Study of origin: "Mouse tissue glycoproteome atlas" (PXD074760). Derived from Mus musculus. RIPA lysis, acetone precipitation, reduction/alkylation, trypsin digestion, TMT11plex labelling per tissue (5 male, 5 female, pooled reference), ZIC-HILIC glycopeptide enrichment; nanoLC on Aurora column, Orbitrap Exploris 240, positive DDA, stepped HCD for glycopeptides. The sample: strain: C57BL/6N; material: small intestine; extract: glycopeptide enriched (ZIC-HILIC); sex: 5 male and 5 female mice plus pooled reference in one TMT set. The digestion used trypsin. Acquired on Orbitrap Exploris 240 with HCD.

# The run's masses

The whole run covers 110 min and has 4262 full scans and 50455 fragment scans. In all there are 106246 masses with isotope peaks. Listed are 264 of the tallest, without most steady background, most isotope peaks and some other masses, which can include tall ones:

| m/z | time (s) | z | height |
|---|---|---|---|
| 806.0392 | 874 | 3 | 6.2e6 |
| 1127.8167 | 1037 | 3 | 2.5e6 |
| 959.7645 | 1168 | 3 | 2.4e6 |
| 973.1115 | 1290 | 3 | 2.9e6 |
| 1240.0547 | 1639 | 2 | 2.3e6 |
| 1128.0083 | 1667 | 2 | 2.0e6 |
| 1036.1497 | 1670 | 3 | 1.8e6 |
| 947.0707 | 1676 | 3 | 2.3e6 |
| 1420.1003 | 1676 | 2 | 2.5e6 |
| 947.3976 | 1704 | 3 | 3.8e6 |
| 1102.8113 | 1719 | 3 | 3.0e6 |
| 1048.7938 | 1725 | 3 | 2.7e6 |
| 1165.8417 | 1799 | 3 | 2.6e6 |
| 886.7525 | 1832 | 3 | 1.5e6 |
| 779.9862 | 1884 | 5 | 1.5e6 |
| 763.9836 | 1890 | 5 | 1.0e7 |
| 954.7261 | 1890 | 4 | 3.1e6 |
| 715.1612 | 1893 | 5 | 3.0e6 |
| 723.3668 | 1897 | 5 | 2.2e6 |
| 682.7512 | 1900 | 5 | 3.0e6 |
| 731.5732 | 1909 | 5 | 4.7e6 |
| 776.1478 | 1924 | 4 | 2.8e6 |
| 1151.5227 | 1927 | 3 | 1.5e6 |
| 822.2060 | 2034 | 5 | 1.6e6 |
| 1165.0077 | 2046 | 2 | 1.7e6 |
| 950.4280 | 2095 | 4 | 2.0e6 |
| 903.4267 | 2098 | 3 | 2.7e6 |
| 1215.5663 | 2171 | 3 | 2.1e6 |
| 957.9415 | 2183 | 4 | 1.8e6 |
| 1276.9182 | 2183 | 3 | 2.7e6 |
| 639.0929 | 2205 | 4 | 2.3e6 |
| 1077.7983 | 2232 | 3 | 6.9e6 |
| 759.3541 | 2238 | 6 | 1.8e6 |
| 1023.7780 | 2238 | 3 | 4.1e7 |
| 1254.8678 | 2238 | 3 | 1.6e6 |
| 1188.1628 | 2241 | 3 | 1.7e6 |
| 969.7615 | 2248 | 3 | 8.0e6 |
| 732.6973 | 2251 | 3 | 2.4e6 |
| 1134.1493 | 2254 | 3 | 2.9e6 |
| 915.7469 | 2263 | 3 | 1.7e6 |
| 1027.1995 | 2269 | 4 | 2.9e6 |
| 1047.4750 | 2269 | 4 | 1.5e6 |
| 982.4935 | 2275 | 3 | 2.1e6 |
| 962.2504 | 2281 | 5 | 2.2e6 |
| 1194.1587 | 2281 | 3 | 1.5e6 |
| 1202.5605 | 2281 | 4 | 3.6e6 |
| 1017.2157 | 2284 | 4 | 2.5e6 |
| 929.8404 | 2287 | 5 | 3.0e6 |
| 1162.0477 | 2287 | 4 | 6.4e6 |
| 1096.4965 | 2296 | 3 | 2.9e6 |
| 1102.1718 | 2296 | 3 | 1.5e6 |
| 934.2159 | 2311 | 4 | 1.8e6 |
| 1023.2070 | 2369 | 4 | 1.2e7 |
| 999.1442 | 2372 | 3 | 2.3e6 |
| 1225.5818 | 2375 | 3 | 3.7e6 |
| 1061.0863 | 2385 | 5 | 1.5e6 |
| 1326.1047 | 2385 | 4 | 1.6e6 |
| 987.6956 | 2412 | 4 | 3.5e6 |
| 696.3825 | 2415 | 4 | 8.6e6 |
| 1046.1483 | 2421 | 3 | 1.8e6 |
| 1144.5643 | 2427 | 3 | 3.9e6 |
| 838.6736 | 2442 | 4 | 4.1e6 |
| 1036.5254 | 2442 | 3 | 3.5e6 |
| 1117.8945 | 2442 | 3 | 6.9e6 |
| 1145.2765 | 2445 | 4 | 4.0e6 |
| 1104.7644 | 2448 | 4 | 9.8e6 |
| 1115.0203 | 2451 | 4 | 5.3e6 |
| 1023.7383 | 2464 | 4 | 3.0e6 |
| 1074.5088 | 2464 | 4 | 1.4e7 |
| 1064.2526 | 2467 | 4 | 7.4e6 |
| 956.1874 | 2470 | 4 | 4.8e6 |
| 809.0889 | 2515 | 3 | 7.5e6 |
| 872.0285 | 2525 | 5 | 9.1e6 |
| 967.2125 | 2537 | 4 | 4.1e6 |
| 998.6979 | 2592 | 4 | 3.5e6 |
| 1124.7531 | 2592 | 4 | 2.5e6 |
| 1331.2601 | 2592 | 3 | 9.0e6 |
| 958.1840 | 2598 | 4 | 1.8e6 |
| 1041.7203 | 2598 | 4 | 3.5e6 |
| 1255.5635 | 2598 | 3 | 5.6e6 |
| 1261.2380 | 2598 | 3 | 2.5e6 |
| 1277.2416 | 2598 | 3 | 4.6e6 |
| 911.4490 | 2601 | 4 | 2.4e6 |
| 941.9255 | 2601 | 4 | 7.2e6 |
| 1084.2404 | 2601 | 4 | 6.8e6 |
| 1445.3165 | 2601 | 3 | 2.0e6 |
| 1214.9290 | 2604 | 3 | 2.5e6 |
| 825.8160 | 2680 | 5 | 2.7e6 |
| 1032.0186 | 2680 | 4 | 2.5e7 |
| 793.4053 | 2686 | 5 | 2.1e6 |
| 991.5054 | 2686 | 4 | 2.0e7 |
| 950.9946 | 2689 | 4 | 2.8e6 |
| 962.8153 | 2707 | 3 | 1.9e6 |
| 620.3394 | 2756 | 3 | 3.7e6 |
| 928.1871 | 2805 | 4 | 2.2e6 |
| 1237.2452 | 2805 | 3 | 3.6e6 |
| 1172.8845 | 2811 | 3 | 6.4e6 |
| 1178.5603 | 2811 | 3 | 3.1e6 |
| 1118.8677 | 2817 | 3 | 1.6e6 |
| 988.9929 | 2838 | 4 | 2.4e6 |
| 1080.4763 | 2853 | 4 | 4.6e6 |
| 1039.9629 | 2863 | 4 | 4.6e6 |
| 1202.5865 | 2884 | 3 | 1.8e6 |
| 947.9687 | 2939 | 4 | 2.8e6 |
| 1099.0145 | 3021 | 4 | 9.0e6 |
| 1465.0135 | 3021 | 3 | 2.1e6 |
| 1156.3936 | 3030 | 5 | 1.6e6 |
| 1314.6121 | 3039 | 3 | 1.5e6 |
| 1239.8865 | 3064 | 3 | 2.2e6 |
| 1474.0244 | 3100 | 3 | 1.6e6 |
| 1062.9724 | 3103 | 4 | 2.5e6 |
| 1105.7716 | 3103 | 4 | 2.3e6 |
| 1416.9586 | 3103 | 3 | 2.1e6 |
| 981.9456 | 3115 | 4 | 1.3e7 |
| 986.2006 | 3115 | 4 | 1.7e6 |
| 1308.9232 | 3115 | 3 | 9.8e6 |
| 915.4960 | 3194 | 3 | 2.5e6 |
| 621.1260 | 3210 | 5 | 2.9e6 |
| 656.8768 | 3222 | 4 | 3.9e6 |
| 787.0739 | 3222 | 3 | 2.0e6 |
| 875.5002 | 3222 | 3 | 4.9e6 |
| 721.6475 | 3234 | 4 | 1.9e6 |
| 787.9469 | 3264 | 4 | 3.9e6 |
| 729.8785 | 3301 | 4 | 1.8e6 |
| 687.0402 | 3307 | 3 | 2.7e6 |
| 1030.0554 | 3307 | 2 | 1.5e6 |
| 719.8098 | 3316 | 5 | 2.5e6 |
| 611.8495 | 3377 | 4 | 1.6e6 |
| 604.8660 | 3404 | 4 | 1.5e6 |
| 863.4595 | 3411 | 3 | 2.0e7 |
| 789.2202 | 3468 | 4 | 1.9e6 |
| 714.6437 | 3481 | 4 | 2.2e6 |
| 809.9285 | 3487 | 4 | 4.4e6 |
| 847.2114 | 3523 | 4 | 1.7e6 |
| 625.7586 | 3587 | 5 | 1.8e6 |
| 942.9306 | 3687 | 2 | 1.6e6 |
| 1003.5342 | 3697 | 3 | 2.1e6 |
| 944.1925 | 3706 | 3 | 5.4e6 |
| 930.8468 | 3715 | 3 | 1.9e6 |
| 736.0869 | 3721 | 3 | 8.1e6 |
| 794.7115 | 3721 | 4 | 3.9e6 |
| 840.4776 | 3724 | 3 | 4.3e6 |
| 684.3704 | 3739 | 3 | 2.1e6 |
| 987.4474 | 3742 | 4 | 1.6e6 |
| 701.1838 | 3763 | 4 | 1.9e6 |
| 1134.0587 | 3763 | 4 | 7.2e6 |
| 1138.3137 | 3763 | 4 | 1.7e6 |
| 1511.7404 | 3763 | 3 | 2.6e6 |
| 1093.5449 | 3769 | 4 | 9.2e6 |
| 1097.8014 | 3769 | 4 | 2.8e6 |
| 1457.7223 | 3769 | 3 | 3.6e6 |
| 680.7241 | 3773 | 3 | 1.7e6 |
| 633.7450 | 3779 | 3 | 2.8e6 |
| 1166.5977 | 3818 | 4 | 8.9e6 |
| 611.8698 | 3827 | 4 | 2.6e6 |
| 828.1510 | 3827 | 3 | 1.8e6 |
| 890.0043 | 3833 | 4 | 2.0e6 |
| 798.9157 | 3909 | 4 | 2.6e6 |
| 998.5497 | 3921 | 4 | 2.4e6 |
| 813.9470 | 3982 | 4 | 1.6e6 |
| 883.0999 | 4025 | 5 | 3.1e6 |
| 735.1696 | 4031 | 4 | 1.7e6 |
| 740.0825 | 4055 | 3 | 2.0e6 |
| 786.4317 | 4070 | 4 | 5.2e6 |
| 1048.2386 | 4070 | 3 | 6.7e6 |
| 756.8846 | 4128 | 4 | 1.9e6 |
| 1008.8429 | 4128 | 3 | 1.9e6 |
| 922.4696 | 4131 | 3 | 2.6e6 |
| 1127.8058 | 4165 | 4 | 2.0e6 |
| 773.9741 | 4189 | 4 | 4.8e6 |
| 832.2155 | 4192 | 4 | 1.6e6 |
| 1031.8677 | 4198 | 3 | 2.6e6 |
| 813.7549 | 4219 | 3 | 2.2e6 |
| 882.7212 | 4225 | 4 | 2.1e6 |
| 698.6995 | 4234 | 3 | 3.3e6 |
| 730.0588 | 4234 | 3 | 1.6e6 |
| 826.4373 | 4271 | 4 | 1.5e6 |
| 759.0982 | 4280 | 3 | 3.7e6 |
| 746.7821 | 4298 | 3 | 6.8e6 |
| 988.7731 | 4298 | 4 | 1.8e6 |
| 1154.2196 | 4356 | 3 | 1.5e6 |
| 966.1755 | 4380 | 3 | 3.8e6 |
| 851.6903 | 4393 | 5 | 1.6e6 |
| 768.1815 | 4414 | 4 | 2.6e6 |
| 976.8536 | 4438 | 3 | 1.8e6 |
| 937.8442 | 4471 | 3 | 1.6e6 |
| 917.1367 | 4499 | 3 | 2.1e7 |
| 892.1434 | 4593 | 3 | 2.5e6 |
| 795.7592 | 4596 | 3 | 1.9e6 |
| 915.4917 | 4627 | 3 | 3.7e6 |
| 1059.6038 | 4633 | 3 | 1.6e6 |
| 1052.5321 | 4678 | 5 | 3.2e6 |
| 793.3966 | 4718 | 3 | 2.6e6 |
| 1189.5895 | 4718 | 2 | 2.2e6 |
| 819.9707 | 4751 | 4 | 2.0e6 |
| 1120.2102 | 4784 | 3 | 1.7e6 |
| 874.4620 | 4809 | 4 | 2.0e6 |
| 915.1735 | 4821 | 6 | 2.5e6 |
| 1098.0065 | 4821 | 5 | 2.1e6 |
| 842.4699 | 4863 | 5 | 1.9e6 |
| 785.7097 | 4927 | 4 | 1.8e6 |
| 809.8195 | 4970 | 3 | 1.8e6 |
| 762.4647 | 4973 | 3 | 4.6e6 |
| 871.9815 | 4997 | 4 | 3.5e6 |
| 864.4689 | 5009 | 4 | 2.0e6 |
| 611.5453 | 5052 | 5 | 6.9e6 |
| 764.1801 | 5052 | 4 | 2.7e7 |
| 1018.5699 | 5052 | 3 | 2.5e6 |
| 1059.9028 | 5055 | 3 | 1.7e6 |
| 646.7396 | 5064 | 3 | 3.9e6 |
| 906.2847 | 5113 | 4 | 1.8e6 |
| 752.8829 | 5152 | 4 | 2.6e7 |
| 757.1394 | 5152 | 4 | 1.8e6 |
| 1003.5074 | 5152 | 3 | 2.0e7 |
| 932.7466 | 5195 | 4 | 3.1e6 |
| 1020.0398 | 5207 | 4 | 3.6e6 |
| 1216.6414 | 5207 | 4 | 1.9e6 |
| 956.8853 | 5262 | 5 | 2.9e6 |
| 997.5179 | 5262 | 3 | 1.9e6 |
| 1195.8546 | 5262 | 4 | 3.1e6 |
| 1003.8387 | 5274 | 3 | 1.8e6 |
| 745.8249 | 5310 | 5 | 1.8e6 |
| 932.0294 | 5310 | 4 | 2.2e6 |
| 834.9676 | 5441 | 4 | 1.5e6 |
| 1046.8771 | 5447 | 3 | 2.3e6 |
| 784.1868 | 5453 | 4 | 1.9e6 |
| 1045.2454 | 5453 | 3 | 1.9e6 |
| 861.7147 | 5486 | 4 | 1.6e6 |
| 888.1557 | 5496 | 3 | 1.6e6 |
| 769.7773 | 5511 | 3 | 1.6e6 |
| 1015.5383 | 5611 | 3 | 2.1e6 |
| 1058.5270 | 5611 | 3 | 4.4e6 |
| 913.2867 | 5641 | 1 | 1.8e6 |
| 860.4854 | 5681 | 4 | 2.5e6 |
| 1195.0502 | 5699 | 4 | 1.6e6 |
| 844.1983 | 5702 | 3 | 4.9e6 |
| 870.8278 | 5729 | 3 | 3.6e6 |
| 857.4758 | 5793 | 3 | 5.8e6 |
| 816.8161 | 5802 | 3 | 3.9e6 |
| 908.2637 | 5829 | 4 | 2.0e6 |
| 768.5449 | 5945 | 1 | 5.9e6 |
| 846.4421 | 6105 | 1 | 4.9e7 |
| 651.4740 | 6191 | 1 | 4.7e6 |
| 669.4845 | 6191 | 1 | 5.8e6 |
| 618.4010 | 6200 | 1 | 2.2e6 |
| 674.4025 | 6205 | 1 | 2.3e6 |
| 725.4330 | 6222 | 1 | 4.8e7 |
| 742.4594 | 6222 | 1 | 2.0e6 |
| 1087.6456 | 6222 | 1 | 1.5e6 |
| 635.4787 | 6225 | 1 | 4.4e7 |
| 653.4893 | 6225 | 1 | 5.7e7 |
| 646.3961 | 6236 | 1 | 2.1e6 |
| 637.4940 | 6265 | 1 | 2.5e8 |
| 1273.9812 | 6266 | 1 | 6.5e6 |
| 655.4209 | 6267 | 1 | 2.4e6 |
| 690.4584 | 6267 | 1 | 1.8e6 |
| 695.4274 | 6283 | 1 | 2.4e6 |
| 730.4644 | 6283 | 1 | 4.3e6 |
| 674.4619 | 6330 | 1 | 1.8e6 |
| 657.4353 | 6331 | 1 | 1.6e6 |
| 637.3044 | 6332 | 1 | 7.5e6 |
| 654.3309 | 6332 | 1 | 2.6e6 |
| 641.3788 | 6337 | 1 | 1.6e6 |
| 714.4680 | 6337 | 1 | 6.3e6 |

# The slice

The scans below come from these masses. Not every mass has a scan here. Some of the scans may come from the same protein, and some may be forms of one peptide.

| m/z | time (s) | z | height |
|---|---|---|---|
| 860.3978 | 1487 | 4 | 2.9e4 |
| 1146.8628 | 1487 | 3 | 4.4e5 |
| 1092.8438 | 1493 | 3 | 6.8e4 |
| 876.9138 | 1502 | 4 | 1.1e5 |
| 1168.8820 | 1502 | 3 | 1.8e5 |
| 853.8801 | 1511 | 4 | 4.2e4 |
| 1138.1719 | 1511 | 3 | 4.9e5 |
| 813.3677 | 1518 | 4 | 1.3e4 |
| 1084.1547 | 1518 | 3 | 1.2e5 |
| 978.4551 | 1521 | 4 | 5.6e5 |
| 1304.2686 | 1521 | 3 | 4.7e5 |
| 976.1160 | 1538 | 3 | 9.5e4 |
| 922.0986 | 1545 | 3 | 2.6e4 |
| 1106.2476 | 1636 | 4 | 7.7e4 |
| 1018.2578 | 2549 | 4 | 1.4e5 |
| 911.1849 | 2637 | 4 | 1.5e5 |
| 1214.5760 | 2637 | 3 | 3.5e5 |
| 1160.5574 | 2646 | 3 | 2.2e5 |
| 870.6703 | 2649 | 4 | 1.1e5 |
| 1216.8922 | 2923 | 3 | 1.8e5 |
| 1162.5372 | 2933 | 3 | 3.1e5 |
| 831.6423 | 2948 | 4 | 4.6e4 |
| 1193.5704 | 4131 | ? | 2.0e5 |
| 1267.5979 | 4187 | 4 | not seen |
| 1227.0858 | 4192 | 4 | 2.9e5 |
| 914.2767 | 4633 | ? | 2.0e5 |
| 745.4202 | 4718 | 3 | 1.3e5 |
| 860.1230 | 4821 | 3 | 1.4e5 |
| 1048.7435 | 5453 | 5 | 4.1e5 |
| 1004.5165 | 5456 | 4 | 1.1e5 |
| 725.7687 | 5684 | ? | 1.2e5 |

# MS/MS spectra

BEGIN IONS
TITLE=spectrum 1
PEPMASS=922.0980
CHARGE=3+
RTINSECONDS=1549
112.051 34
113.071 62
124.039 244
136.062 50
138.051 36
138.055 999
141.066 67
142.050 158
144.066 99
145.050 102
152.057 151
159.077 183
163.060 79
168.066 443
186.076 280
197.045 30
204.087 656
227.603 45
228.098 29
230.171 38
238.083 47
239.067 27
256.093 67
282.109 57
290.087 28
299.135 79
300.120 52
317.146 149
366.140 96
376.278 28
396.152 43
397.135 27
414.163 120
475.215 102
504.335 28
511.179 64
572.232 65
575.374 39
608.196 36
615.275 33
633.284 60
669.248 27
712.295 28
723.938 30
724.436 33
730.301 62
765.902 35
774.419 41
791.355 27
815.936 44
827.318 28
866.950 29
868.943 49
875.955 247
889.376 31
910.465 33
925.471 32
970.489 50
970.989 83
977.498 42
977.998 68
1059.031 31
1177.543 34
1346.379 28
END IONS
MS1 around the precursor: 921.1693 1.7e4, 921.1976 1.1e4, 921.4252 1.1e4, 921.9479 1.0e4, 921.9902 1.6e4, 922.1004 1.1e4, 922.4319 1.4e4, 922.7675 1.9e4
Peptide: (+229.16)-NETHFDAGAK(+229.16) carrying about 1216 Da of N-glycan of unsettled composition
Match confidence: 90%
Protein: Angiotensin-converting enzyme (Ace, P09470)
Peak identities:
mz,ion
138.055,HexNAc fragment oxonium
144.066,HexNAc fragment oxonium
168.066,HexNAc-2H2O oxonium
186.076,HexNAc-H2O oxonium
204.087,HexNAc oxonium
230.171,whole tag
366.140,HexHexNAc oxonium
376.278,y1
504.335,y3
575.374,y4
774.419,Y0^2+
875.955,Y1^2+
977.498,Y2^2+
977.998,Y2^2+ 13C

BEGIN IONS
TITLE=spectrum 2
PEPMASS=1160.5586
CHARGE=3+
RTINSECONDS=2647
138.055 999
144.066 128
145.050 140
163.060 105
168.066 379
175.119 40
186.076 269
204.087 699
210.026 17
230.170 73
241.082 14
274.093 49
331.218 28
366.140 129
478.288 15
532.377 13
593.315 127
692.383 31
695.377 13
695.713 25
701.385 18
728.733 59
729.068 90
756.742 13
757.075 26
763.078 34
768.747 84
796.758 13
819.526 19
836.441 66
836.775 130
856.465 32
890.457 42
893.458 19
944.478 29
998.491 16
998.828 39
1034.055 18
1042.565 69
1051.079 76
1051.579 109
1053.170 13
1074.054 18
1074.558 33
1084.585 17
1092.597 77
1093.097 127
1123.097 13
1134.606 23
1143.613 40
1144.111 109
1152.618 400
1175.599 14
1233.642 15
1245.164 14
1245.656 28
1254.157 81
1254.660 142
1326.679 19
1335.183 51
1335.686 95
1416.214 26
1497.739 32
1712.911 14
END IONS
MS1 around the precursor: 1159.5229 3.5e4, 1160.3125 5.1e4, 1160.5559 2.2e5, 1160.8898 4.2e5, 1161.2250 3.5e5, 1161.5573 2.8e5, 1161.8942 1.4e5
Peptide: (+229.16)-TFDVSNFQNSSIK(+229.16)R, glycosylated (about 1379 Da of glycan, composition uncertain)
Match confidence: 90%
Protein: Angiotensin-converting enzyme (Ace, P09470)
Peak identities:
mz,ion
138.055,HexNAc fragment oxonium
144.066,HexNAc fragment oxonium
168.066,HexNAc-2H2O oxonium
175.119,y1
186.076,HexNAc-H2O oxonium
204.087,HexNAc oxonium
230.170,whole tag
331.218,b1
366.140,HexHexNAc oxonium
478.288,b2
532.377,y2
593.315,b3
692.383,b4
768.747,Y1^3+
819.526,y5
836.441,Y2^3+
836.775,Y2^3+ 13C
890.457,Y3^3+
893.458,b6
944.478,Y4^3+
998.491,Y5^3+
998.828,Y5^3+ 13C
1051.079,Y0^2+
1051.579,Y0^2+ 13C
1152.618,Y1^2+
1254.157,Y2^2+
1254.660,Y2^2+ 13C
1335.183,Y3^2+
1335.686,Y3^2+ 13C
1416.214,Y4^2+

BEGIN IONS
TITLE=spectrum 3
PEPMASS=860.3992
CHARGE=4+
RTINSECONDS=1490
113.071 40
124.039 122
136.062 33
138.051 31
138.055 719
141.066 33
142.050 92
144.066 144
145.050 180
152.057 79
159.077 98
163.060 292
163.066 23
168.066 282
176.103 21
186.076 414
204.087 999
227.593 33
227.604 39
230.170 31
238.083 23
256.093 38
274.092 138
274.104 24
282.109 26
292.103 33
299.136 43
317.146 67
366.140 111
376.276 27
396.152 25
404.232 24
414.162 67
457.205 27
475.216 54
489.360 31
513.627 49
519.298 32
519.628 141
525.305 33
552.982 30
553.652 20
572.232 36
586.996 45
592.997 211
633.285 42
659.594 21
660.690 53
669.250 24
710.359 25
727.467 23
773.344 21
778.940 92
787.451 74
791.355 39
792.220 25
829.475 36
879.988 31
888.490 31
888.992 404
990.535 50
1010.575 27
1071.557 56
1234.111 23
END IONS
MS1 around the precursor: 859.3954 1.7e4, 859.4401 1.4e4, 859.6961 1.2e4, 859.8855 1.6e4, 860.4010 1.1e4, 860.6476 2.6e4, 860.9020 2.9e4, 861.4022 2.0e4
Peptide: (+229.16)-STEVSNHTLK(+229.16) with an N-glycan of about 1865 Da, composition not settled
Match confidence: 90%
Protein: Angiotensin-converting enzyme (Ace, P09470)
Peak identities:
mz,ion
138.055,HexNAc fragment oxonium
144.066,HexNAc fragment oxonium
168.066,HexNAc-2H2O oxonium
186.076,HexNAc-H2O oxonium
204.087,HexNAc oxonium
230.170,whole tag
366.140,HexHexNAc oxonium
376.276,y1
489.360,y2
519.298,a3
525.305,Y0^3+
592.997,Y1^3+
660.690,Y2^3+
727.467,y4
787.451,Y0^2+
888.992,Y1^2+
990.535,Y2^2+
1010.575,y7-NH3
1071.557,Y3^2+

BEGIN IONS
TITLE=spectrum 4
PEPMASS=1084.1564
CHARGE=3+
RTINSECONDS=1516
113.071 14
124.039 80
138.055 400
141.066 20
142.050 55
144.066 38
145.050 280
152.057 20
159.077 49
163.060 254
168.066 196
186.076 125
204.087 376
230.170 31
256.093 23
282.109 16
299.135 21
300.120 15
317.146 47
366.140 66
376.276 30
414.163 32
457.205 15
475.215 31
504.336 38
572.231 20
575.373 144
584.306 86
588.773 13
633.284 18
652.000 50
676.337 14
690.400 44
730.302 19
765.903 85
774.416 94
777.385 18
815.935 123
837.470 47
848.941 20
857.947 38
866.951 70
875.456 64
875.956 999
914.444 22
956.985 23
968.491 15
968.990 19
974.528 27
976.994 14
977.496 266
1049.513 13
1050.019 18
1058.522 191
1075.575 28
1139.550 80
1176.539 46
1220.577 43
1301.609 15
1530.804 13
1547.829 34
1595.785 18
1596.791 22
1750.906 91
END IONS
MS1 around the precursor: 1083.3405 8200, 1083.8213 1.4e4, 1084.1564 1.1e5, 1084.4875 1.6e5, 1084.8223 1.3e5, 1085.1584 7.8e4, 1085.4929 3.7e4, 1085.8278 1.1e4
Peptide: (+229.16)-NETHFDAGAK(+229.16) with an N-glycan of about 1703 Da, composition not settled
Match confidence: 90%
Protein: Angiotensin-converting enzyme (Ace, P09470)
Peak identities:
mz,ion
138.055,HexNAc fragment oxonium
144.066,HexNAc fragment oxonium
168.066,HexNAc-2H2O oxonium
186.076,HexNAc-H2O oxonium
204.087,HexNAc oxonium
230.170,whole tag
366.140,HexHexNAc oxonium
376.276,y1
504.336,y3
575.373,y4
584.306,Y1^3+
652.000,Y2^3+
690.400,y5
774.416,Y0^2+
837.470,y6
875.956,Y1^2+
974.528,y7
977.496,Y2^2+
1058.522,Y3^2+
1075.575,y8
1139.550,Y4^2+
1220.577,Y5^2+
1547.829,Y0
1750.906,Y1

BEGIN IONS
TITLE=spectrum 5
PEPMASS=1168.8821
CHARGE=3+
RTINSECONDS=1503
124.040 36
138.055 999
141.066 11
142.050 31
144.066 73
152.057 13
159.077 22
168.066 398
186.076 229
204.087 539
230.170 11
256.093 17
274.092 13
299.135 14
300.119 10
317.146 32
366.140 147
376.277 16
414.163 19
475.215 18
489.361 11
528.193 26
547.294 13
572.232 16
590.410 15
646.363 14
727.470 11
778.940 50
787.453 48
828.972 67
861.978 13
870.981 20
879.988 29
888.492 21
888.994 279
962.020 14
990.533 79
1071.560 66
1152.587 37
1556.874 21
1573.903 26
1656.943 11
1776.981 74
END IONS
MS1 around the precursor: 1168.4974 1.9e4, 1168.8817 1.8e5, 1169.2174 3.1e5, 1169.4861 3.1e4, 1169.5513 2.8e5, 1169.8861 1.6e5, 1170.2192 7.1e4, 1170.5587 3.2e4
Peptide: (+229.16)-STEVSNHTLK(+229.16) plus an N-glycan near 1931 Da; its composition is open
Match confidence: 90%
Protein: Angiotensin-converting enzyme (Ace, P09470)
Peak identities:
mz,ion
138.055,HexNAc fragment oxonium
144.066,HexNAc fragment oxonium
168.066,HexNAc-2H2O oxonium
186.076,HexNAc-H2O oxonium
204.087,HexNAc oxonium
230.170,whole tag
366.140,HexHexNAc oxonium
376.277,y1
489.361,y2
528.193,Hex2HexNAc oxonium
547.294,b3
590.410,y3
646.363,b4
727.470,y4
787.453,Y0^2+
888.994,Y1^2+
962.020,Y1+Fuc^2+
990.533,Y2^2+
1071.560,Y3^2+
1152.587,Y4^2+
1573.903,Y0
1776.981,Y1

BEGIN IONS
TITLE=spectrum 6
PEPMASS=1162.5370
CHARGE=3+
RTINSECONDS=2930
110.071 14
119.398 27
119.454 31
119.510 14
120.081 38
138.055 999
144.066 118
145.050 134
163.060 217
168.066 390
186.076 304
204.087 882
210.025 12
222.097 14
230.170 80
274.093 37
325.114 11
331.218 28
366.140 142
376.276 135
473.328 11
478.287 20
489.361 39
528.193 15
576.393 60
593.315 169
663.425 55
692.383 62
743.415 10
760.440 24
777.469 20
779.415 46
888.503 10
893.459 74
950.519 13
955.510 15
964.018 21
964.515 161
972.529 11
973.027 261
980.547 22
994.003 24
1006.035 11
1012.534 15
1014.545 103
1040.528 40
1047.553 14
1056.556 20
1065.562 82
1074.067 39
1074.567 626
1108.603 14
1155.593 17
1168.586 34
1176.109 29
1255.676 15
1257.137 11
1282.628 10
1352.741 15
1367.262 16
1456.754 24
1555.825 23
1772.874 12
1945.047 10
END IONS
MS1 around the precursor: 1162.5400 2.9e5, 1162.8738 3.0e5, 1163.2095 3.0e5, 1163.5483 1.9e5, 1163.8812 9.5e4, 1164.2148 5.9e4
Peptide: (+229.16)-TFDVSNFQNSSIK(+229.16) carrying about 1541 Da of N-glycan of unsettled composition
Match confidence: 90%
Protein: Angiotensin-converting enzyme (Ace, P09470)
Peak identities:
mz,ion
120.081,immonium F
138.055,HexNAc fragment oxonium
144.066,HexNAc fragment oxonium
168.066,HexNAc-2H2O oxonium
186.076,HexNAc-H2O oxonium
204.087,HexNAc oxonium
230.170,whole tag
331.218,b1
366.140,HexHexNAc oxonium
376.276,y1
478.287,b2
489.361,y2
528.193,Hex2HexNAc oxonium
576.393,y3
593.315,b3
663.425,y4
692.383,b4
760.440,y5-NH3
777.469,y5
779.415,b5
888.503,y6-NH3
893.459,b6
973.027,Y0^2+
1012.534,a7
1040.528,b7
1074.567,Y1^2+
1168.586,b8
1176.109,Y2^2+
1257.137,Y3^2+
1282.628,b9
1352.741,y10
1945.047,Y0

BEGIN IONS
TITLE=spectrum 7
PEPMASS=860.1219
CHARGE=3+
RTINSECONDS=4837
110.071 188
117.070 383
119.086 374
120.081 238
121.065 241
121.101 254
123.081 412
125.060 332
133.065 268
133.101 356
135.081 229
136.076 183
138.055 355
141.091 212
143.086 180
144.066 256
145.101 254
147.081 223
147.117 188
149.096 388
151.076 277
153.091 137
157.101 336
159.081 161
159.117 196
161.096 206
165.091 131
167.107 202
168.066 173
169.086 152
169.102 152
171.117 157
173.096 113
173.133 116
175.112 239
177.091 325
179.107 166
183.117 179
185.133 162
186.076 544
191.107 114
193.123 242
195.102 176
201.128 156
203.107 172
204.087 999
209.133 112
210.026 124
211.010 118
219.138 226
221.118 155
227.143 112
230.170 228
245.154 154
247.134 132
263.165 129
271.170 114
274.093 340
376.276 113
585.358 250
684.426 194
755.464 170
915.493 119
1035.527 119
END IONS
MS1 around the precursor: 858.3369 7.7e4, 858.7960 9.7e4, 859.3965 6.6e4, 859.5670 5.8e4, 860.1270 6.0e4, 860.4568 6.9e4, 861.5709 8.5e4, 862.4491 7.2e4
Peptide: (+229.16)-GAQVVAC(+57.02)LSVNDVFVIEEWGR as its M+1 isotope
Match confidence: 45%
Next best: (+229.16)-GAQVVAC(+57.02)LSVN(+0.98)DVFVIEEWGR (5%)
Deamidation and a 13C precursor both add about 1 Da.
Protein: Peroxiredoxin-5, mitochondrial (Prdx5, P99029), if the peptide is right
Peak identities under the best match:
mz,ion
120.081,immonium F
230.170,whole tag
585.358,b4
684.426,b5
755.464,b6
915.493,b7
1035.527,y8

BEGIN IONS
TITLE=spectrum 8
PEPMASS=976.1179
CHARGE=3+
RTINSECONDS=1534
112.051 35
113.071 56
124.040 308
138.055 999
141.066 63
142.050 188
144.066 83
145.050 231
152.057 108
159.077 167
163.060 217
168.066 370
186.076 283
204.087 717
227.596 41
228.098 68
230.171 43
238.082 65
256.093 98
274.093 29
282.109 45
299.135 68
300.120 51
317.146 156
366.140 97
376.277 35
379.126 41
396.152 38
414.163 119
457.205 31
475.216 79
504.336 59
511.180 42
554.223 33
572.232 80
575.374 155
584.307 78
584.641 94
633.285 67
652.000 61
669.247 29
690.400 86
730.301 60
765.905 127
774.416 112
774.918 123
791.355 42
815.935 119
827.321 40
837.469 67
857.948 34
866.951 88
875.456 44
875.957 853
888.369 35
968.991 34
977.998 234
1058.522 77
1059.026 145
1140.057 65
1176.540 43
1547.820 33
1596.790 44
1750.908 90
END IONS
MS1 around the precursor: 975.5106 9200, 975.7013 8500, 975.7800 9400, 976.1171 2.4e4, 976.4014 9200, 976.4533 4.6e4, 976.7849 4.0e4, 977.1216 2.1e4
Peptide: (+229.16)-NETHFDAGAK(+229.16), glycosylated (about 1379 Da of glycan, composition uncertain)
Match confidence: 90%
Protein: Angiotensin-converting enzyme (Ace, P09470)
Peak identities:
mz,ion
138.055,HexNAc fragment oxonium
144.066,HexNAc fragment oxonium
168.066,HexNAc-2H2O oxonium
186.076,HexNAc-H2O oxonium
204.087,HexNAc oxonium
230.171,whole tag
366.140,HexHexNAc oxonium
376.277,y1
504.336,y3
575.374,y4
584.307,Y1^3+
584.641,Y1^3+ 13C
652.000,Y2^3+
690.400,y5
774.416,Y0^2+
774.918,Y0^2+ 13C
837.469,y6
875.957,Y1^2+
1058.522,Y3^2+
1059.026,Y3^2+ 13C
1547.820,Y0
1750.908,Y1

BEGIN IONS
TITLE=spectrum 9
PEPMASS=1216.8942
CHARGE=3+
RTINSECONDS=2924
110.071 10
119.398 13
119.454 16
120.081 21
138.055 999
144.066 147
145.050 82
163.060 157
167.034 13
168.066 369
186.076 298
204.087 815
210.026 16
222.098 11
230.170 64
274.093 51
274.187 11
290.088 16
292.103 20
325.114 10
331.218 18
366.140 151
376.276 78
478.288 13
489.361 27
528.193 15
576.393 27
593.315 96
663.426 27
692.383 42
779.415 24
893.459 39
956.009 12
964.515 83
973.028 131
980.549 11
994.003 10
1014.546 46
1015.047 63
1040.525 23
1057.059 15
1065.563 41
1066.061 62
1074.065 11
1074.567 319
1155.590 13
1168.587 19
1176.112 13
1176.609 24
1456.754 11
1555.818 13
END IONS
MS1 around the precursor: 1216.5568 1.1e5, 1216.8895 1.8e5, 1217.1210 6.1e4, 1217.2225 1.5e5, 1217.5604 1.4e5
Peptide: (+229.16)-TFDVSNFQNSSIK(+229.16), glycosylated (about 1703 Da of glycan, composition uncertain), taking the precursor as the M+1 isotope peak
Match confidence: 90%
Protein: Angiotensin-converting enzyme (Ace, P09470)
Peak identities:
mz,ion
120.081,immonium F
138.055,HexNAc fragment oxonium
144.066,HexNAc fragment oxonium
168.066,HexNAc-2H2O oxonium
186.076,HexNAc-H2O oxonium
204.087,HexNAc oxonium
230.170,whole tag
331.218,b1
366.140,HexHexNAc oxonium
376.276,y1
478.288,b2
489.361,y2
528.193,Hex2HexNAc oxonium
576.393,y3
593.315,b3
663.426,y4
692.383,b4
779.415,b5
893.459,b6
973.028,Y0^2+
1040.525,b7
1074.567,Y1^2+
1168.587,b8
1176.112,Y2^2+
1176.609,Y2^2+ 13C

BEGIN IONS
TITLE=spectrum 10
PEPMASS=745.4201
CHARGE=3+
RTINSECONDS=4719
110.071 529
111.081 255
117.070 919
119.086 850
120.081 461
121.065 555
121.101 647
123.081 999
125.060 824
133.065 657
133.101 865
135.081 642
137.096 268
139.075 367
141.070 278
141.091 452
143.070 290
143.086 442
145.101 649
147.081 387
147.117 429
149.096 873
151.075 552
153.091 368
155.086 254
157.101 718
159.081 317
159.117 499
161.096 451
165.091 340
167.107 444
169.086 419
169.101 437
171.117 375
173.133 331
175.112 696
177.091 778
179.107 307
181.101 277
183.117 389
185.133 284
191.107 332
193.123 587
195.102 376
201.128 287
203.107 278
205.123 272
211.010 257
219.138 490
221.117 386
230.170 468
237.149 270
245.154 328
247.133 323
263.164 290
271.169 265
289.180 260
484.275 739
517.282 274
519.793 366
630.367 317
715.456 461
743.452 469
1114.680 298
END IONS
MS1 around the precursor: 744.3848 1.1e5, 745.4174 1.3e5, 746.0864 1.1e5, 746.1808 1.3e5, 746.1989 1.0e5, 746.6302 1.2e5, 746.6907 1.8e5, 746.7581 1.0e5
Peptide: (+229.16)-ATDLLLDDSLVSLFGNRR
Match confidence: 60%
Protein: Peroxiredoxin-5, mitochondrial (Prdx5, P99029), if the peptide is right
Peak identities:
mz,ion
120.081,immonium F
230.170,whole tag
484.275,y4-H2O
517.282,b3
630.367,b4
715.456,a5
743.452,b5

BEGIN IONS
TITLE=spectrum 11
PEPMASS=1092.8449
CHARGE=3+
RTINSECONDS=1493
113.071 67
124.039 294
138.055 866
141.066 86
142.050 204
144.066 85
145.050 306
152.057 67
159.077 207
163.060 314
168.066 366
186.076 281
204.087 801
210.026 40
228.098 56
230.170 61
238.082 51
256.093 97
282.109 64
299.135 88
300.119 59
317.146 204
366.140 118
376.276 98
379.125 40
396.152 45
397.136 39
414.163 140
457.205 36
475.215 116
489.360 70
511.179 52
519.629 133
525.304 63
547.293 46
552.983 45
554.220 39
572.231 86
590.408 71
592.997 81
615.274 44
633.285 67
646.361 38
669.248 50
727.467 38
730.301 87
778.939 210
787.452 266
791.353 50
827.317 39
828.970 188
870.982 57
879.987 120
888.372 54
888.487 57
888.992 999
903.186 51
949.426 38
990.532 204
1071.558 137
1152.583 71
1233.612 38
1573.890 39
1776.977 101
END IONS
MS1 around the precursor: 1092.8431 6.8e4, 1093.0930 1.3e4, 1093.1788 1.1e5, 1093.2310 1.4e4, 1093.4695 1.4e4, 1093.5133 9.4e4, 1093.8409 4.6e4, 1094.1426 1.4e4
Peptide: (+229.16)-STEVSNHTLK(+229.16) with an N-glycan of about 1703 Da, composition not settled
Match confidence: 90%
Protein: Angiotensin-converting enzyme (Ace, P09470)
Peak identities:
mz,ion
138.055,HexNAc fragment oxonium
144.066,HexNAc fragment oxonium
168.066,HexNAc-2H2O oxonium
186.076,HexNAc-H2O oxonium
204.087,HexNAc oxonium
230.170,whole tag
366.140,HexHexNAc oxonium
376.276,y1
489.360,y2
525.304,Y0^3+
547.293,b3
590.408,y3
592.997,Y1^3+
646.361,b4
727.467,y4
787.452,Y0^2+
888.992,Y1^2+
990.532,Y2^2+
1071.558,Y3^2+
1152.583,Y4^2+
1233.612,Y5^2+
1573.890,Y0
1776.977,Y1

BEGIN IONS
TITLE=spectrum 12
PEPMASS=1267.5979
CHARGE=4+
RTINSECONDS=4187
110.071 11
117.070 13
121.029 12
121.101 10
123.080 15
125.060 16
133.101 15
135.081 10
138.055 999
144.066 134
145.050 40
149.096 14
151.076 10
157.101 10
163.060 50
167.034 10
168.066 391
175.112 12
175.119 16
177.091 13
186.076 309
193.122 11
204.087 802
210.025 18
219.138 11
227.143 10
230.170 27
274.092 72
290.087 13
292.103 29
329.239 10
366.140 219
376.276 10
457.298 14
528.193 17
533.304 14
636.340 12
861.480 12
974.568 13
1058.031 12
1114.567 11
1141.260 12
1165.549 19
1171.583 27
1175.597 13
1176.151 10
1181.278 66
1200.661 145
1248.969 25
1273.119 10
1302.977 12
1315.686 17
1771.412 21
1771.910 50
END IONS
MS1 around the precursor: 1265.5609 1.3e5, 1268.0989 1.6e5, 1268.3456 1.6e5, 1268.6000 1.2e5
Peptide: (+229.16)-VC(+57.02)FPNK(+229.16)TATC(+57.02)WSLDPELTNILASSR, glycosylated (about 1728 Da of glycan, composition uncertain), taking the precursor as the M+1 isotope peak
Match confidence: 90%
Protein: Angiotensin-converting enzyme (Ace, P09470)
Peak identities:
mz,ion
138.055,HexNAc fragment oxonium
144.066,HexNAc fragment oxonium
168.066,HexNAc-2H2O oxonium
175.119,y1
186.076,HexNAc-H2O oxonium
204.087,HexNAc oxonium
230.170,whole tag
329.239,b1
366.140,HexHexNAc oxonium
528.193,Hex2HexNAc oxonium
533.304,y5
636.340,b3
861.480,y8
974.568,y9
1181.278,Y1^3+
1200.661,y11
1248.969,Y2^3+
1302.977,Y3^3+
1315.686,y12
1771.412,Y1^2+
1771.910,Y1^2+ 13C

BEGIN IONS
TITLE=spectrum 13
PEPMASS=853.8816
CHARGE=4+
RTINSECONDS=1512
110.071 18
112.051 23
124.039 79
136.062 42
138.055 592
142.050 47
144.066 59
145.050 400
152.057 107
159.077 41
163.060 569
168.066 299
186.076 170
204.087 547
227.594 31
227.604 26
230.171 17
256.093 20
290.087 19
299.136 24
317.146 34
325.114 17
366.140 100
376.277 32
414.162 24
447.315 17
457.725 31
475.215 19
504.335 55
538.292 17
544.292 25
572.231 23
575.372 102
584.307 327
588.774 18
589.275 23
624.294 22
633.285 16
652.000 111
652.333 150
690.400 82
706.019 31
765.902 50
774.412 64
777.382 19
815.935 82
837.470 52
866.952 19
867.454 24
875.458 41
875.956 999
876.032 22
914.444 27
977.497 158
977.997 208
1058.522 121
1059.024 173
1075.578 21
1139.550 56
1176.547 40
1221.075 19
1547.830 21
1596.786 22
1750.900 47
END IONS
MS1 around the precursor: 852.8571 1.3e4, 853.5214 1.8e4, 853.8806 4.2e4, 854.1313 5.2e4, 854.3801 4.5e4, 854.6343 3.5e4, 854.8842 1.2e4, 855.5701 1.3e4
Peptide: (+229.16)-NETHFDAGAK(+229.16), glycosylated (about 1865 Da of glycan, composition uncertain)
Match confidence: 90%
Protein: Angiotensin-converting enzyme (Ace, P09470)
Peak identities:
mz,ion
110.071,immonium H
138.055,HexNAc fragment oxonium
144.066,HexNAc fragment oxonium
168.066,HexNAc-2H2O oxonium
186.076,HexNAc-H2O oxonium
204.087,HexNAc oxonium
230.171,whole tag
366.140,HexHexNAc oxonium
376.277,y1
447.315,y2
504.335,y3
538.292,y8^2+
575.372,y4
584.307,Y1^3+
652.000,Y2^3+
652.333,Y2^3+ 13C
690.400,y5
706.019,Y3^3+
774.412,Y0^2+
837.470,y6
875.956,Y1^2+
977.497,Y2^2+
977.997,Y2^2+ 13C
1058.522,Y3^2+
1059.024,Y3^2+ 13C
1075.578,y8
1139.550,Y4^2+
1547.830,Y0
1750.900,Y1

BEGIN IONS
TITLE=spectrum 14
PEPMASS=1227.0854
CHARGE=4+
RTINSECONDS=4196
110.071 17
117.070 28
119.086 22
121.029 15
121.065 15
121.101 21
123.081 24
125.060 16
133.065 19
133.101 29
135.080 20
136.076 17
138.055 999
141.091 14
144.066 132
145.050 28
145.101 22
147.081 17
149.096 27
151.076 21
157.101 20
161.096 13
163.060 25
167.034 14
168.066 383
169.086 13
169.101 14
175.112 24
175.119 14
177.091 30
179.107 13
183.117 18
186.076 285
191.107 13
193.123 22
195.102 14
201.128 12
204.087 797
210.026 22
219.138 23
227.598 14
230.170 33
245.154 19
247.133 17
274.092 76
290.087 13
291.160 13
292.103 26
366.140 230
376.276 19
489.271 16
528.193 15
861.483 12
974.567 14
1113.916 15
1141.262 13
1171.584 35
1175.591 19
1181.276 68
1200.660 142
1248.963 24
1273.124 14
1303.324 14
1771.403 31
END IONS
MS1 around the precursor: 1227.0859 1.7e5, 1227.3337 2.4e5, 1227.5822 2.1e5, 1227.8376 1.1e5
Peptide: (+229.16)-VC(+57.02)FPNK(+229.16)TATC(+57.02)WSLDPELTNILASSR carrying about 1566 Da of N-glycan of unsettled composition, taking the precursor as the M+1 isotope peak
Match confidence: 90%
Protein: Angiotensin-converting enzyme (Ace, P09470)
Peak identities:
mz,ion
138.055,HexNAc fragment oxonium
144.066,HexNAc fragment oxonium
168.066,HexNAc-2H2O oxonium
175.119,y1
186.076,HexNAc-H2O oxonium
204.087,HexNAc oxonium
230.170,whole tag
366.140,HexHexNAc oxonium
489.271,b2
528.193,Hex2HexNAc oxonium
861.483,y8
974.567,y9
1181.276,Y1^3+
1200.660,y11
1248.963,Y2^3+
1771.403,Y1^2+

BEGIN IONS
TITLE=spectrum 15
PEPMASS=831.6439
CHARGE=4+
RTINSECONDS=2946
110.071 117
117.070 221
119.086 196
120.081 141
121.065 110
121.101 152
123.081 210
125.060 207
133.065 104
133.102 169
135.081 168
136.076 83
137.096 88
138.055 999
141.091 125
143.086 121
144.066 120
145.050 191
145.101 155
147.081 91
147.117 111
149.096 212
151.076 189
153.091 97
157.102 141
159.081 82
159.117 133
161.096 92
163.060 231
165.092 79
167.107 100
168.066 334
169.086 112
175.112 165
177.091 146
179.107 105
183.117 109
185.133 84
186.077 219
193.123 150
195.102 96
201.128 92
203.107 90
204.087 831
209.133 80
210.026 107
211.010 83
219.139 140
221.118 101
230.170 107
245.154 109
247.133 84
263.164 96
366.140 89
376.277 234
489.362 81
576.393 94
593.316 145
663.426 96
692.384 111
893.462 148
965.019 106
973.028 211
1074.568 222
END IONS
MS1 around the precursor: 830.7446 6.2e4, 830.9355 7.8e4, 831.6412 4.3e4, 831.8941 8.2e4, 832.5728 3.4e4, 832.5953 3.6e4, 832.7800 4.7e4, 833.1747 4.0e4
Peptide: (+229.16)-TFDVSNFQNSSIK(+229.16) with an N-glycan of about 1379 Da, composition not settled
Match confidence: 90%
Protein: Angiotensin-converting enzyme (Ace, P09470)
Peak identities:
mz,ion
120.081,immonium F
138.055,HexNAc fragment oxonium
144.066,HexNAc fragment oxonium
168.066,HexNAc-2H2O oxonium
186.077,HexNAc-H2O oxonium
204.087,HexNAc oxonium
230.170,whole tag
366.140,HexHexNAc oxonium
376.277,y1
489.362,y2
576.393,y3
593.316,b3
663.426,y4
692.384,b4
893.462,b6
973.028,Y0^2+
1074.568,Y1^2+

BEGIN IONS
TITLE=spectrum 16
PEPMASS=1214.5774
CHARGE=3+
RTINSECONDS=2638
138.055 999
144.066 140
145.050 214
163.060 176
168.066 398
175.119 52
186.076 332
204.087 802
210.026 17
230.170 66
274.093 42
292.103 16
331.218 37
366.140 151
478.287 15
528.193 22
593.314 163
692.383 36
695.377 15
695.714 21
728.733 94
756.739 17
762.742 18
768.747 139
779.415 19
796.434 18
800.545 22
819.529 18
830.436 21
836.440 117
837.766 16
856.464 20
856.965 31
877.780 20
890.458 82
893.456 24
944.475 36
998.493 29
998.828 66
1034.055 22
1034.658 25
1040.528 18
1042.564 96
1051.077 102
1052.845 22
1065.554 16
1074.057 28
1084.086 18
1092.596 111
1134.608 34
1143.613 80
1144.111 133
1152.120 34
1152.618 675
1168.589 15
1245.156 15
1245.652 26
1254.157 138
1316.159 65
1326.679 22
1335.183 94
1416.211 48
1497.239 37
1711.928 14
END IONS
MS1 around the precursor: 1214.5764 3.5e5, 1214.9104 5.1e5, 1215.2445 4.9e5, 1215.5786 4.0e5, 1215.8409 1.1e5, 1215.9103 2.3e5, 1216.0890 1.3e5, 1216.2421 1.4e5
Peptide: (+229.16)-TFDVSNFQNSSIK(+229.16)R with an N-glycan of about 1541 Da, composition not settled
Match confidence: 90%
Protein: Angiotensin-converting enzyme (Ace, P09470)
Peak identities:
mz,ion
138.055,HexNAc fragment oxonium
144.066,HexNAc fragment oxonium
168.066,HexNAc-2H2O oxonium
175.119,y1
186.076,HexNAc-H2O oxonium
204.087,HexNAc oxonium
230.170,whole tag
331.218,b1
366.140,HexHexNAc oxonium
478.287,b2
528.193,Hex2HexNAc oxonium
593.314,b3
692.383,b4
768.747,Y1^3+
779.415,b5
819.529,y5
836.440,Y2^3+
890.458,Y3^3+
893.456,b6
944.475,Y4^3+
998.493,Y5^3+
998.828,Y5^3+ 13C
1040.528,b7
1051.077,Y0^2+
1152.618,Y1^2+
1168.589,b8
1254.157,Y2^2+
1335.183,Y3^2+
1416.211,Y4^2+
1497.239,Y5^2+

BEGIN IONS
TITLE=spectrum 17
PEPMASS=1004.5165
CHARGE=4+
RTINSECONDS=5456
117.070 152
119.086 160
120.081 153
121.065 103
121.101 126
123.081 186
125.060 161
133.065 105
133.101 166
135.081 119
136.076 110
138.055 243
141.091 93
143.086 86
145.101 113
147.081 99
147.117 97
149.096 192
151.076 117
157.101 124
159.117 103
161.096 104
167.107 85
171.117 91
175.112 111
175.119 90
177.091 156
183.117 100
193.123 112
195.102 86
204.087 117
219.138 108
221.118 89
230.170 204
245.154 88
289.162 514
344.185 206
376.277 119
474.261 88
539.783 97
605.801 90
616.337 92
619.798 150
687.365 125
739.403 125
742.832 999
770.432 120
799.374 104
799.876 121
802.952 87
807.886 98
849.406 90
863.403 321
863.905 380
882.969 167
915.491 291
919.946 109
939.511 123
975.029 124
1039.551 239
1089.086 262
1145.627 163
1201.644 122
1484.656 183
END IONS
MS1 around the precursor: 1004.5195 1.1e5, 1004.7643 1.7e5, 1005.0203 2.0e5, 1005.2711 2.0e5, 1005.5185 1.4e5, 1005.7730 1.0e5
Peptide: (+229.16)-RGEDLFMC(+57.02)MDIQLVEALC(+57.02)GFQK(+229.16)PISTLDNR
Match confidence: 99%
Protein: DnaJ homolog subfamily A member 1 (Dnaja1, P63037)
Peak identities:
mz,ion
120.081,immonium F
175.119,y1
230.170,whole tag
289.162,y2
344.185,b4^2+
474.261,b6^2+
539.783,b7^2+
619.798,b8^2+
687.365,b4
742.832,b10^2+
799.374,b11^2+
799.876,b11^2+ 13C
802.952,y12^2+
863.403,b12^2+
863.905,b12^2+ 13C
882.969,y13^2+
915.491,y8
919.946,b13^2+
939.511,y14^2+
975.029,y15^2+
1039.551,y16^2+
1089.086,y17^2+
1145.627,y18^2+
1484.656,b10

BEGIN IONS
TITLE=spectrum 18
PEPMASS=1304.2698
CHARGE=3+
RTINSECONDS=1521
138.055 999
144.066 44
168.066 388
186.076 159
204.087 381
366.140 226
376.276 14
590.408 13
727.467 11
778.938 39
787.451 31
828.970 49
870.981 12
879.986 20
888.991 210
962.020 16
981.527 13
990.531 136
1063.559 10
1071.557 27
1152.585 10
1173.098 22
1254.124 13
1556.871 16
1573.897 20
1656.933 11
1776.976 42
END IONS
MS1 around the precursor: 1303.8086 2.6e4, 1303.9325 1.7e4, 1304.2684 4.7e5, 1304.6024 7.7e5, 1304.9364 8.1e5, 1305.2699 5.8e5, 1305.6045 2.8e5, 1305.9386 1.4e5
Peptide: (+229.16)-STEVSNHTLK(+229.16) carrying about 2337 Da of N-glycan of unsettled composition
Match confidence: 90%
Protein: Angiotensin-converting enzyme (Ace, P09470)
Peak identities:
mz,ion
138.055,HexNAc fragment oxonium
144.066,HexNAc fragment oxonium
168.066,HexNAc-2H2O oxonium
186.076,HexNAc-H2O oxonium
204.087,HexNAc oxonium
366.140,HexHexNAc oxonium
376.276,y1
590.408,y3
727.467,y4
787.451,Y0^2+
888.991,Y1^2+
962.020,Y1+Fuc^2+
990.531,Y2^2+
1063.559,Y2+Fuc^2+
1071.557,Y3^2+
1152.585,Y4^2+
1573.897,Y0
1776.976,Y1

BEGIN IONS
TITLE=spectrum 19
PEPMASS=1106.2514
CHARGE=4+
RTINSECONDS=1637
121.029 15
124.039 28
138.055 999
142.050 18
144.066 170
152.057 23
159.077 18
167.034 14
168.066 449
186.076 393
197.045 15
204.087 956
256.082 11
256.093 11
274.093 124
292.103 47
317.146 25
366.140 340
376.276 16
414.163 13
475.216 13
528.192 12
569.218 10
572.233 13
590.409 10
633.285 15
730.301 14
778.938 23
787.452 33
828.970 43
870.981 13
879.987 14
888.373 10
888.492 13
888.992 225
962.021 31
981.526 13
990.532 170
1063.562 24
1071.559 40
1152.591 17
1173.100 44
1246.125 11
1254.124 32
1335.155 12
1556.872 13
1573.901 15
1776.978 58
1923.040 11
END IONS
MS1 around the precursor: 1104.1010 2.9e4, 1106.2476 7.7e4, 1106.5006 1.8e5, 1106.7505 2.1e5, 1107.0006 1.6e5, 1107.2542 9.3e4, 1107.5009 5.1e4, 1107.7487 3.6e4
Peptide: (+229.16)-STEVSNHTLK(+229.16) carrying about 2848 Da of N-glycan of unsettled composition
Match confidence: 90%
Protein: Angiotensin-converting enzyme (Ace, P09470)
Peak identities:
mz,ion
138.055,HexNAc fragment oxonium
144.066,HexNAc fragment oxonium
168.066,HexNAc-2H2O oxonium
186.076,HexNAc-H2O oxonium
204.087,HexNAc oxonium
366.140,HexHexNAc oxonium
376.276,y1
528.192,Hex2HexNAc oxonium
590.409,y3
787.452,Y0^2+
888.992,Y1^2+
962.021,Y1+Fuc^2+
990.532,Y2^2+
1063.562,Y2+Fuc^2+
1071.559,Y3^2+
1152.591,Y4^2+
1573.901,Y0
1776.978,Y1
1923.040,Y1+Fuc

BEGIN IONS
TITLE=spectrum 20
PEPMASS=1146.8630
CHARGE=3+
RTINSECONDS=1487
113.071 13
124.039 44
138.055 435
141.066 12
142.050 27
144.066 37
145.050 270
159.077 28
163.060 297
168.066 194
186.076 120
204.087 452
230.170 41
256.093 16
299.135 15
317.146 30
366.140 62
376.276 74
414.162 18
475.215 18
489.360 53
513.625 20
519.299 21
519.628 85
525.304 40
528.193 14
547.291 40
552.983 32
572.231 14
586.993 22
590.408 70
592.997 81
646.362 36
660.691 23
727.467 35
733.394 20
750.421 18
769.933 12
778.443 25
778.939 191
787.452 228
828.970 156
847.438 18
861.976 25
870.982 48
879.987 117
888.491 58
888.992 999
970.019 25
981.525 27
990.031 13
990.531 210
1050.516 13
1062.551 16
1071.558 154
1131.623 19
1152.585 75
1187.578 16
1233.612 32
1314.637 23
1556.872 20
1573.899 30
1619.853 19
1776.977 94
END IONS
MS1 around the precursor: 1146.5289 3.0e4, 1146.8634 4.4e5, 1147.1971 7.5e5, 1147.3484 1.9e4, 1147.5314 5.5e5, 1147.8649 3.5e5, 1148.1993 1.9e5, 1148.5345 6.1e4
Peptide: (+229.16)-STEVSNHTLK(+229.16), glycosylated (about 1865 Da of glycan, composition uncertain)
Match confidence: 90%
Protein: Angiotensin-converting enzyme (Ace, P09470)
Peak identities:
mz,ion
138.055,HexNAc fragment oxonium
144.066,HexNAc fragment oxonium
168.066,HexNAc-2H2O oxonium
186.076,HexNAc-H2O oxonium
204.087,HexNAc oxonium
230.170,whole tag
366.140,HexHexNAc oxonium
376.276,y1
489.360,y2
525.304,Y0^3+
528.193,Hex2HexNAc oxonium
547.291,b3
590.408,y3
592.997,Y1^3+
646.362,b4
660.691,Y2^3+
727.467,y4
733.394,b5
787.452,Y0^2+
847.438,b6
888.992,Y1^2+
990.531,Y2^2+
1071.558,Y3^2+
1152.585,Y4^2+
1233.612,Y5^2+
1573.899,Y0
1776.977,Y1

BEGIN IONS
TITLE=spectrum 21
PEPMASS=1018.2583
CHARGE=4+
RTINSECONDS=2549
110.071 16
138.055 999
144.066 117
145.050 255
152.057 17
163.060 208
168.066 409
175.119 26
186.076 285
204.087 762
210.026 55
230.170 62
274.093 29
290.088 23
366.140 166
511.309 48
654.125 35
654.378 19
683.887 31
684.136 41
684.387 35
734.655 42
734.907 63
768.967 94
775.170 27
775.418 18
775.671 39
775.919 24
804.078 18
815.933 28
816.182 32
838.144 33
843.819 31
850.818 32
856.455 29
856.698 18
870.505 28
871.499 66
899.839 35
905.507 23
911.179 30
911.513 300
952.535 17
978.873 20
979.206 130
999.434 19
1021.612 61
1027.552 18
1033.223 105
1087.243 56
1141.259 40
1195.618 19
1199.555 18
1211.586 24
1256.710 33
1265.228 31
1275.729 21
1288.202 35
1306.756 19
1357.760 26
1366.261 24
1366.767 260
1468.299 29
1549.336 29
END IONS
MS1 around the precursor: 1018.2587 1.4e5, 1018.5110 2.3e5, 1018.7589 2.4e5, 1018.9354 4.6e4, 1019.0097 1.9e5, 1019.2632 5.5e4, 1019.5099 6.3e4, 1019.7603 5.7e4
Peptide: (+229.16)-AK(+229.16)TFDVSNFQNSSIK(+229.16)R with an N-glycan of about 1541 Da, composition not settled
Match confidence: 90%
Protein: Angiotensin-converting enzyme (Ace, P09470)
Peak identities:
mz,ion
138.055,HexNAc fragment oxonium
144.066,HexNAc fragment oxonium
168.066,HexNAc-2H2O oxonium
175.119,y1
186.076,HexNAc-H2O oxonium
204.087,HexNAc oxonium
230.170,whole tag
366.140,HexHexNAc oxonium
511.309,b5^2+
683.887,Y1^4+
684.136,Y1^4+ 13C
684.387,Y1^4+ 13C2
734.655,Y2^4+
734.907,b9^2+
775.170,Y3^4+
775.418,Y3^4+ 13C
775.671,Y3^4+ 13C2
775.919,Y3^4+ 13C3
843.819,Y0^3+
911.513,Y1^3+
979.206,Y2^3+
1021.612,b5
1033.223,Y3^3+
1087.243,Y4^3+
1141.259,Y5^3+
1265.228,Y0^2+
1366.767,Y1^2+
1468.299,Y2^2+
1549.336,Y3^2+

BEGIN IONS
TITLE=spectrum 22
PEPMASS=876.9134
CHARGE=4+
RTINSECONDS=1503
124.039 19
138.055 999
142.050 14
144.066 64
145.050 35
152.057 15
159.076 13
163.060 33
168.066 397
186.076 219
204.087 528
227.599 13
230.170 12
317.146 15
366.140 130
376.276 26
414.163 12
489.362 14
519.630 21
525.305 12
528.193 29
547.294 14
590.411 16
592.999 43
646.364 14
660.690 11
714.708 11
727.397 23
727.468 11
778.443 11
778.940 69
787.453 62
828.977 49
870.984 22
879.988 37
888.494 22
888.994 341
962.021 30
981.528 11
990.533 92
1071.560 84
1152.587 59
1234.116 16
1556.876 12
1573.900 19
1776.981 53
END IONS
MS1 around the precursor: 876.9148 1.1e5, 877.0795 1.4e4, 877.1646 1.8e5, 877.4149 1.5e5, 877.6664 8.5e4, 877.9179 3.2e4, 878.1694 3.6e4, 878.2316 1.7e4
Peptide: (+229.16)-STEVSNHTLK(+229.16) with an N-glycan of about 1931 Da, composition not settled
Match confidence: 90%
Protein: Angiotensin-converting enzyme (Ace, P09470)
Peak identities:
mz,ion
138.055,HexNAc fragment oxonium
144.066,HexNAc fragment oxonium
168.066,HexNAc-2H2O oxonium
186.076,HexNAc-H2O oxonium
204.087,HexNAc oxonium
230.170,whole tag
366.140,HexHexNAc oxonium
376.276,y1
489.362,y2
525.305,Y0^3+
528.193,Hex2HexNAc oxonium
547.294,b3
590.411,y3
592.999,Y1^3+
646.364,b4
660.690,Y2^3+
714.708,Y3^3+
727.468,y4
787.453,Y0^2+
888.994,Y1^2+
962.021,Y1+Fuc^2+
990.533,Y2^2+
1071.560,Y3^2+
1152.587,Y4^2+
1573.900,Y0
1776.981,Y1

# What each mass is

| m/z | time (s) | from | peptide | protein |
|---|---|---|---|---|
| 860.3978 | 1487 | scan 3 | (+229.16)-STEVSNHTLK(+229.16) carrying about 1865 Da of N-glycan of unsettled composition | Ace |
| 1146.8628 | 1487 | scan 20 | (+229.16)-STEVSNHTLK(+229.16), glycosylated (about 1865 Da of glycan, composition uncertain) | Ace |
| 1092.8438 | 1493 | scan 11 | (+229.16)-STEVSNHTLK(+229.16) plus an N-glycan near 1703 Da; its composition is open | Ace |
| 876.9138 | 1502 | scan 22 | (+229.16)-STEVSNHTLK(+229.16) plus an N-glycan near 1931 Da; its composition is open | Ace |
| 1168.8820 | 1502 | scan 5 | (+229.16)-STEVSNHTLK(+229.16) with an N-glycan of about 1931 Da, composition not settled | Ace |
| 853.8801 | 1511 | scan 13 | (+229.16)-NETHFDAGAK(+229.16), glycosylated (about 1865 Da of glycan, composition uncertain) | Ace |
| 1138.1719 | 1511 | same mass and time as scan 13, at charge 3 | (+229.16)-NETHFDAGAK(+229.16) carrying about 1865 Da of N-glycan of unsettled composition | Ace |
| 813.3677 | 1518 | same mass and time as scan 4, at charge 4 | (+229.16)-NETHFDAGAK(+229.16) carrying about 1703 Da of N-glycan of unsettled composition | Ace |
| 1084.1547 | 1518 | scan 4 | (+229.16)-NETHFDAGAK(+229.16), glycosylated (about 1703 Da of glycan, composition uncertain) | Ace |
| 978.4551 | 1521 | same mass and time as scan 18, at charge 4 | (+229.16)-STEVSNHTLK(+229.16), glycosylated (about 2337 Da of glycan, composition uncertain) | Ace |
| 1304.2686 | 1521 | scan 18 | (+229.16)-STEVSNHTLK(+229.16) carrying about 2337 Da of N-glycan of unsettled composition | Ace |
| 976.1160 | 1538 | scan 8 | (+229.16)-NETHFDAGAK(+229.16) with an N-glycan of about 1379 Da, composition not settled | Ace |
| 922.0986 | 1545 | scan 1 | (+229.16)-NETHFDAGAK(+229.16) with an N-glycan of about 1216 Da, composition not settled | Ace |
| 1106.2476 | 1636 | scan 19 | (+229.16)-STEVSNHTLK(+229.16), glycosylated (about 2848 Da of glycan, composition uncertain) | Ace |
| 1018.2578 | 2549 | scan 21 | (+229.16)-AK(+229.16)TFDVSNFQNSSIK(+229.16)R plus an N-glycan near 1541 Da; its composition is open | Ace |
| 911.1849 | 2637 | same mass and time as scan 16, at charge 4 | (+229.16)-TFDVSNFQNSSIK(+229.16)R with an N-glycan of about 1541 Da, composition not settled | Ace |
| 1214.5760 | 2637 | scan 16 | (+229.16)-TFDVSNFQNSSIK(+229.16)R with an N-glycan of about 1541 Da, composition not settled | Ace |
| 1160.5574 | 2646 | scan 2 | (+229.16)-TFDVSNFQNSSIK(+229.16)R carrying about 1379 Da of N-glycan of unsettled composition | Ace |
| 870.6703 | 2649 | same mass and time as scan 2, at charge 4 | (+229.16)-TFDVSNFQNSSIK(+229.16)R with an N-glycan of about 1379 Da, composition not settled | Ace |
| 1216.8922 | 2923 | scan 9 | (+229.16)-TFDVSNFQNSSIK(+229.16) with an N-glycan of about 1703 Da, composition not settled, taking the precursor as the M+1 isotope peak | Ace |
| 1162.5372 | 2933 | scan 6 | (+229.16)-TFDVSNFQNSSIK(+229.16), glycosylated (about 1541 Da of glycan, composition uncertain) | Ace |
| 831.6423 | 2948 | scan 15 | (+229.16)-TFDVSNFQNSSIK(+229.16) carrying about 1379 Da of N-glycan of unsettled composition | Ace |
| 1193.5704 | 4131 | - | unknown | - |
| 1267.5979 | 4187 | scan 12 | (+229.16)-VC(+57.02)FPNK(+229.16)TATC(+57.02)WSLDPELTNILASSR with an N-glycan of about 1728 Da, composition not settled, taking the precursor as the M+1 isotope peak | Ace |
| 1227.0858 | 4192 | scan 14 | (+229.16)-VC(+57.02)FPNK(+229.16)TATC(+57.02)WSLDPELTNILASSR, glycosylated (about 1566 Da of glycan, composition uncertain), taking the precursor as the M+1 isotope peak | Ace |
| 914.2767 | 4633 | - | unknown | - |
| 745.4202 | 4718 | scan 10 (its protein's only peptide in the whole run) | (+229.16)-ATDLLLDDSLVSLFGNRR (uncertain) | Prdx5, if the peptide is right (rests on one peptide) |
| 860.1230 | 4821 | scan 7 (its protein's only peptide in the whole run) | (+229.16)-GAQVVAC(+57.02)LSVNDVFVIEEWGR as its M+1 isotope (only a guess) | Prdx5, if the peptide is right (rests on one peptide) |
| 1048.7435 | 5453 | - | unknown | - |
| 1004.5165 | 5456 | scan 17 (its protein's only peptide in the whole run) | (+229.16)-RGEDLFMC(+57.02)MDIQLVEALC(+57.02)GFQK(+229.16)PISTLDNR | Dnaja1 (rests on one peptide) |
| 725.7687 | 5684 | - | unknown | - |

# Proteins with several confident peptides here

- Scans 1, 2, 3, 4, 5, 6, 8, 9, 11, 12, 13, 14, 15, 16, 18, 19, 20, 21 and 22: 6 peptides of Angiotensin-converting enzyme (Ace, P09470). These scans cover residues 161-185, 514-523, 695-704 and 709-724 of its 1312 residues.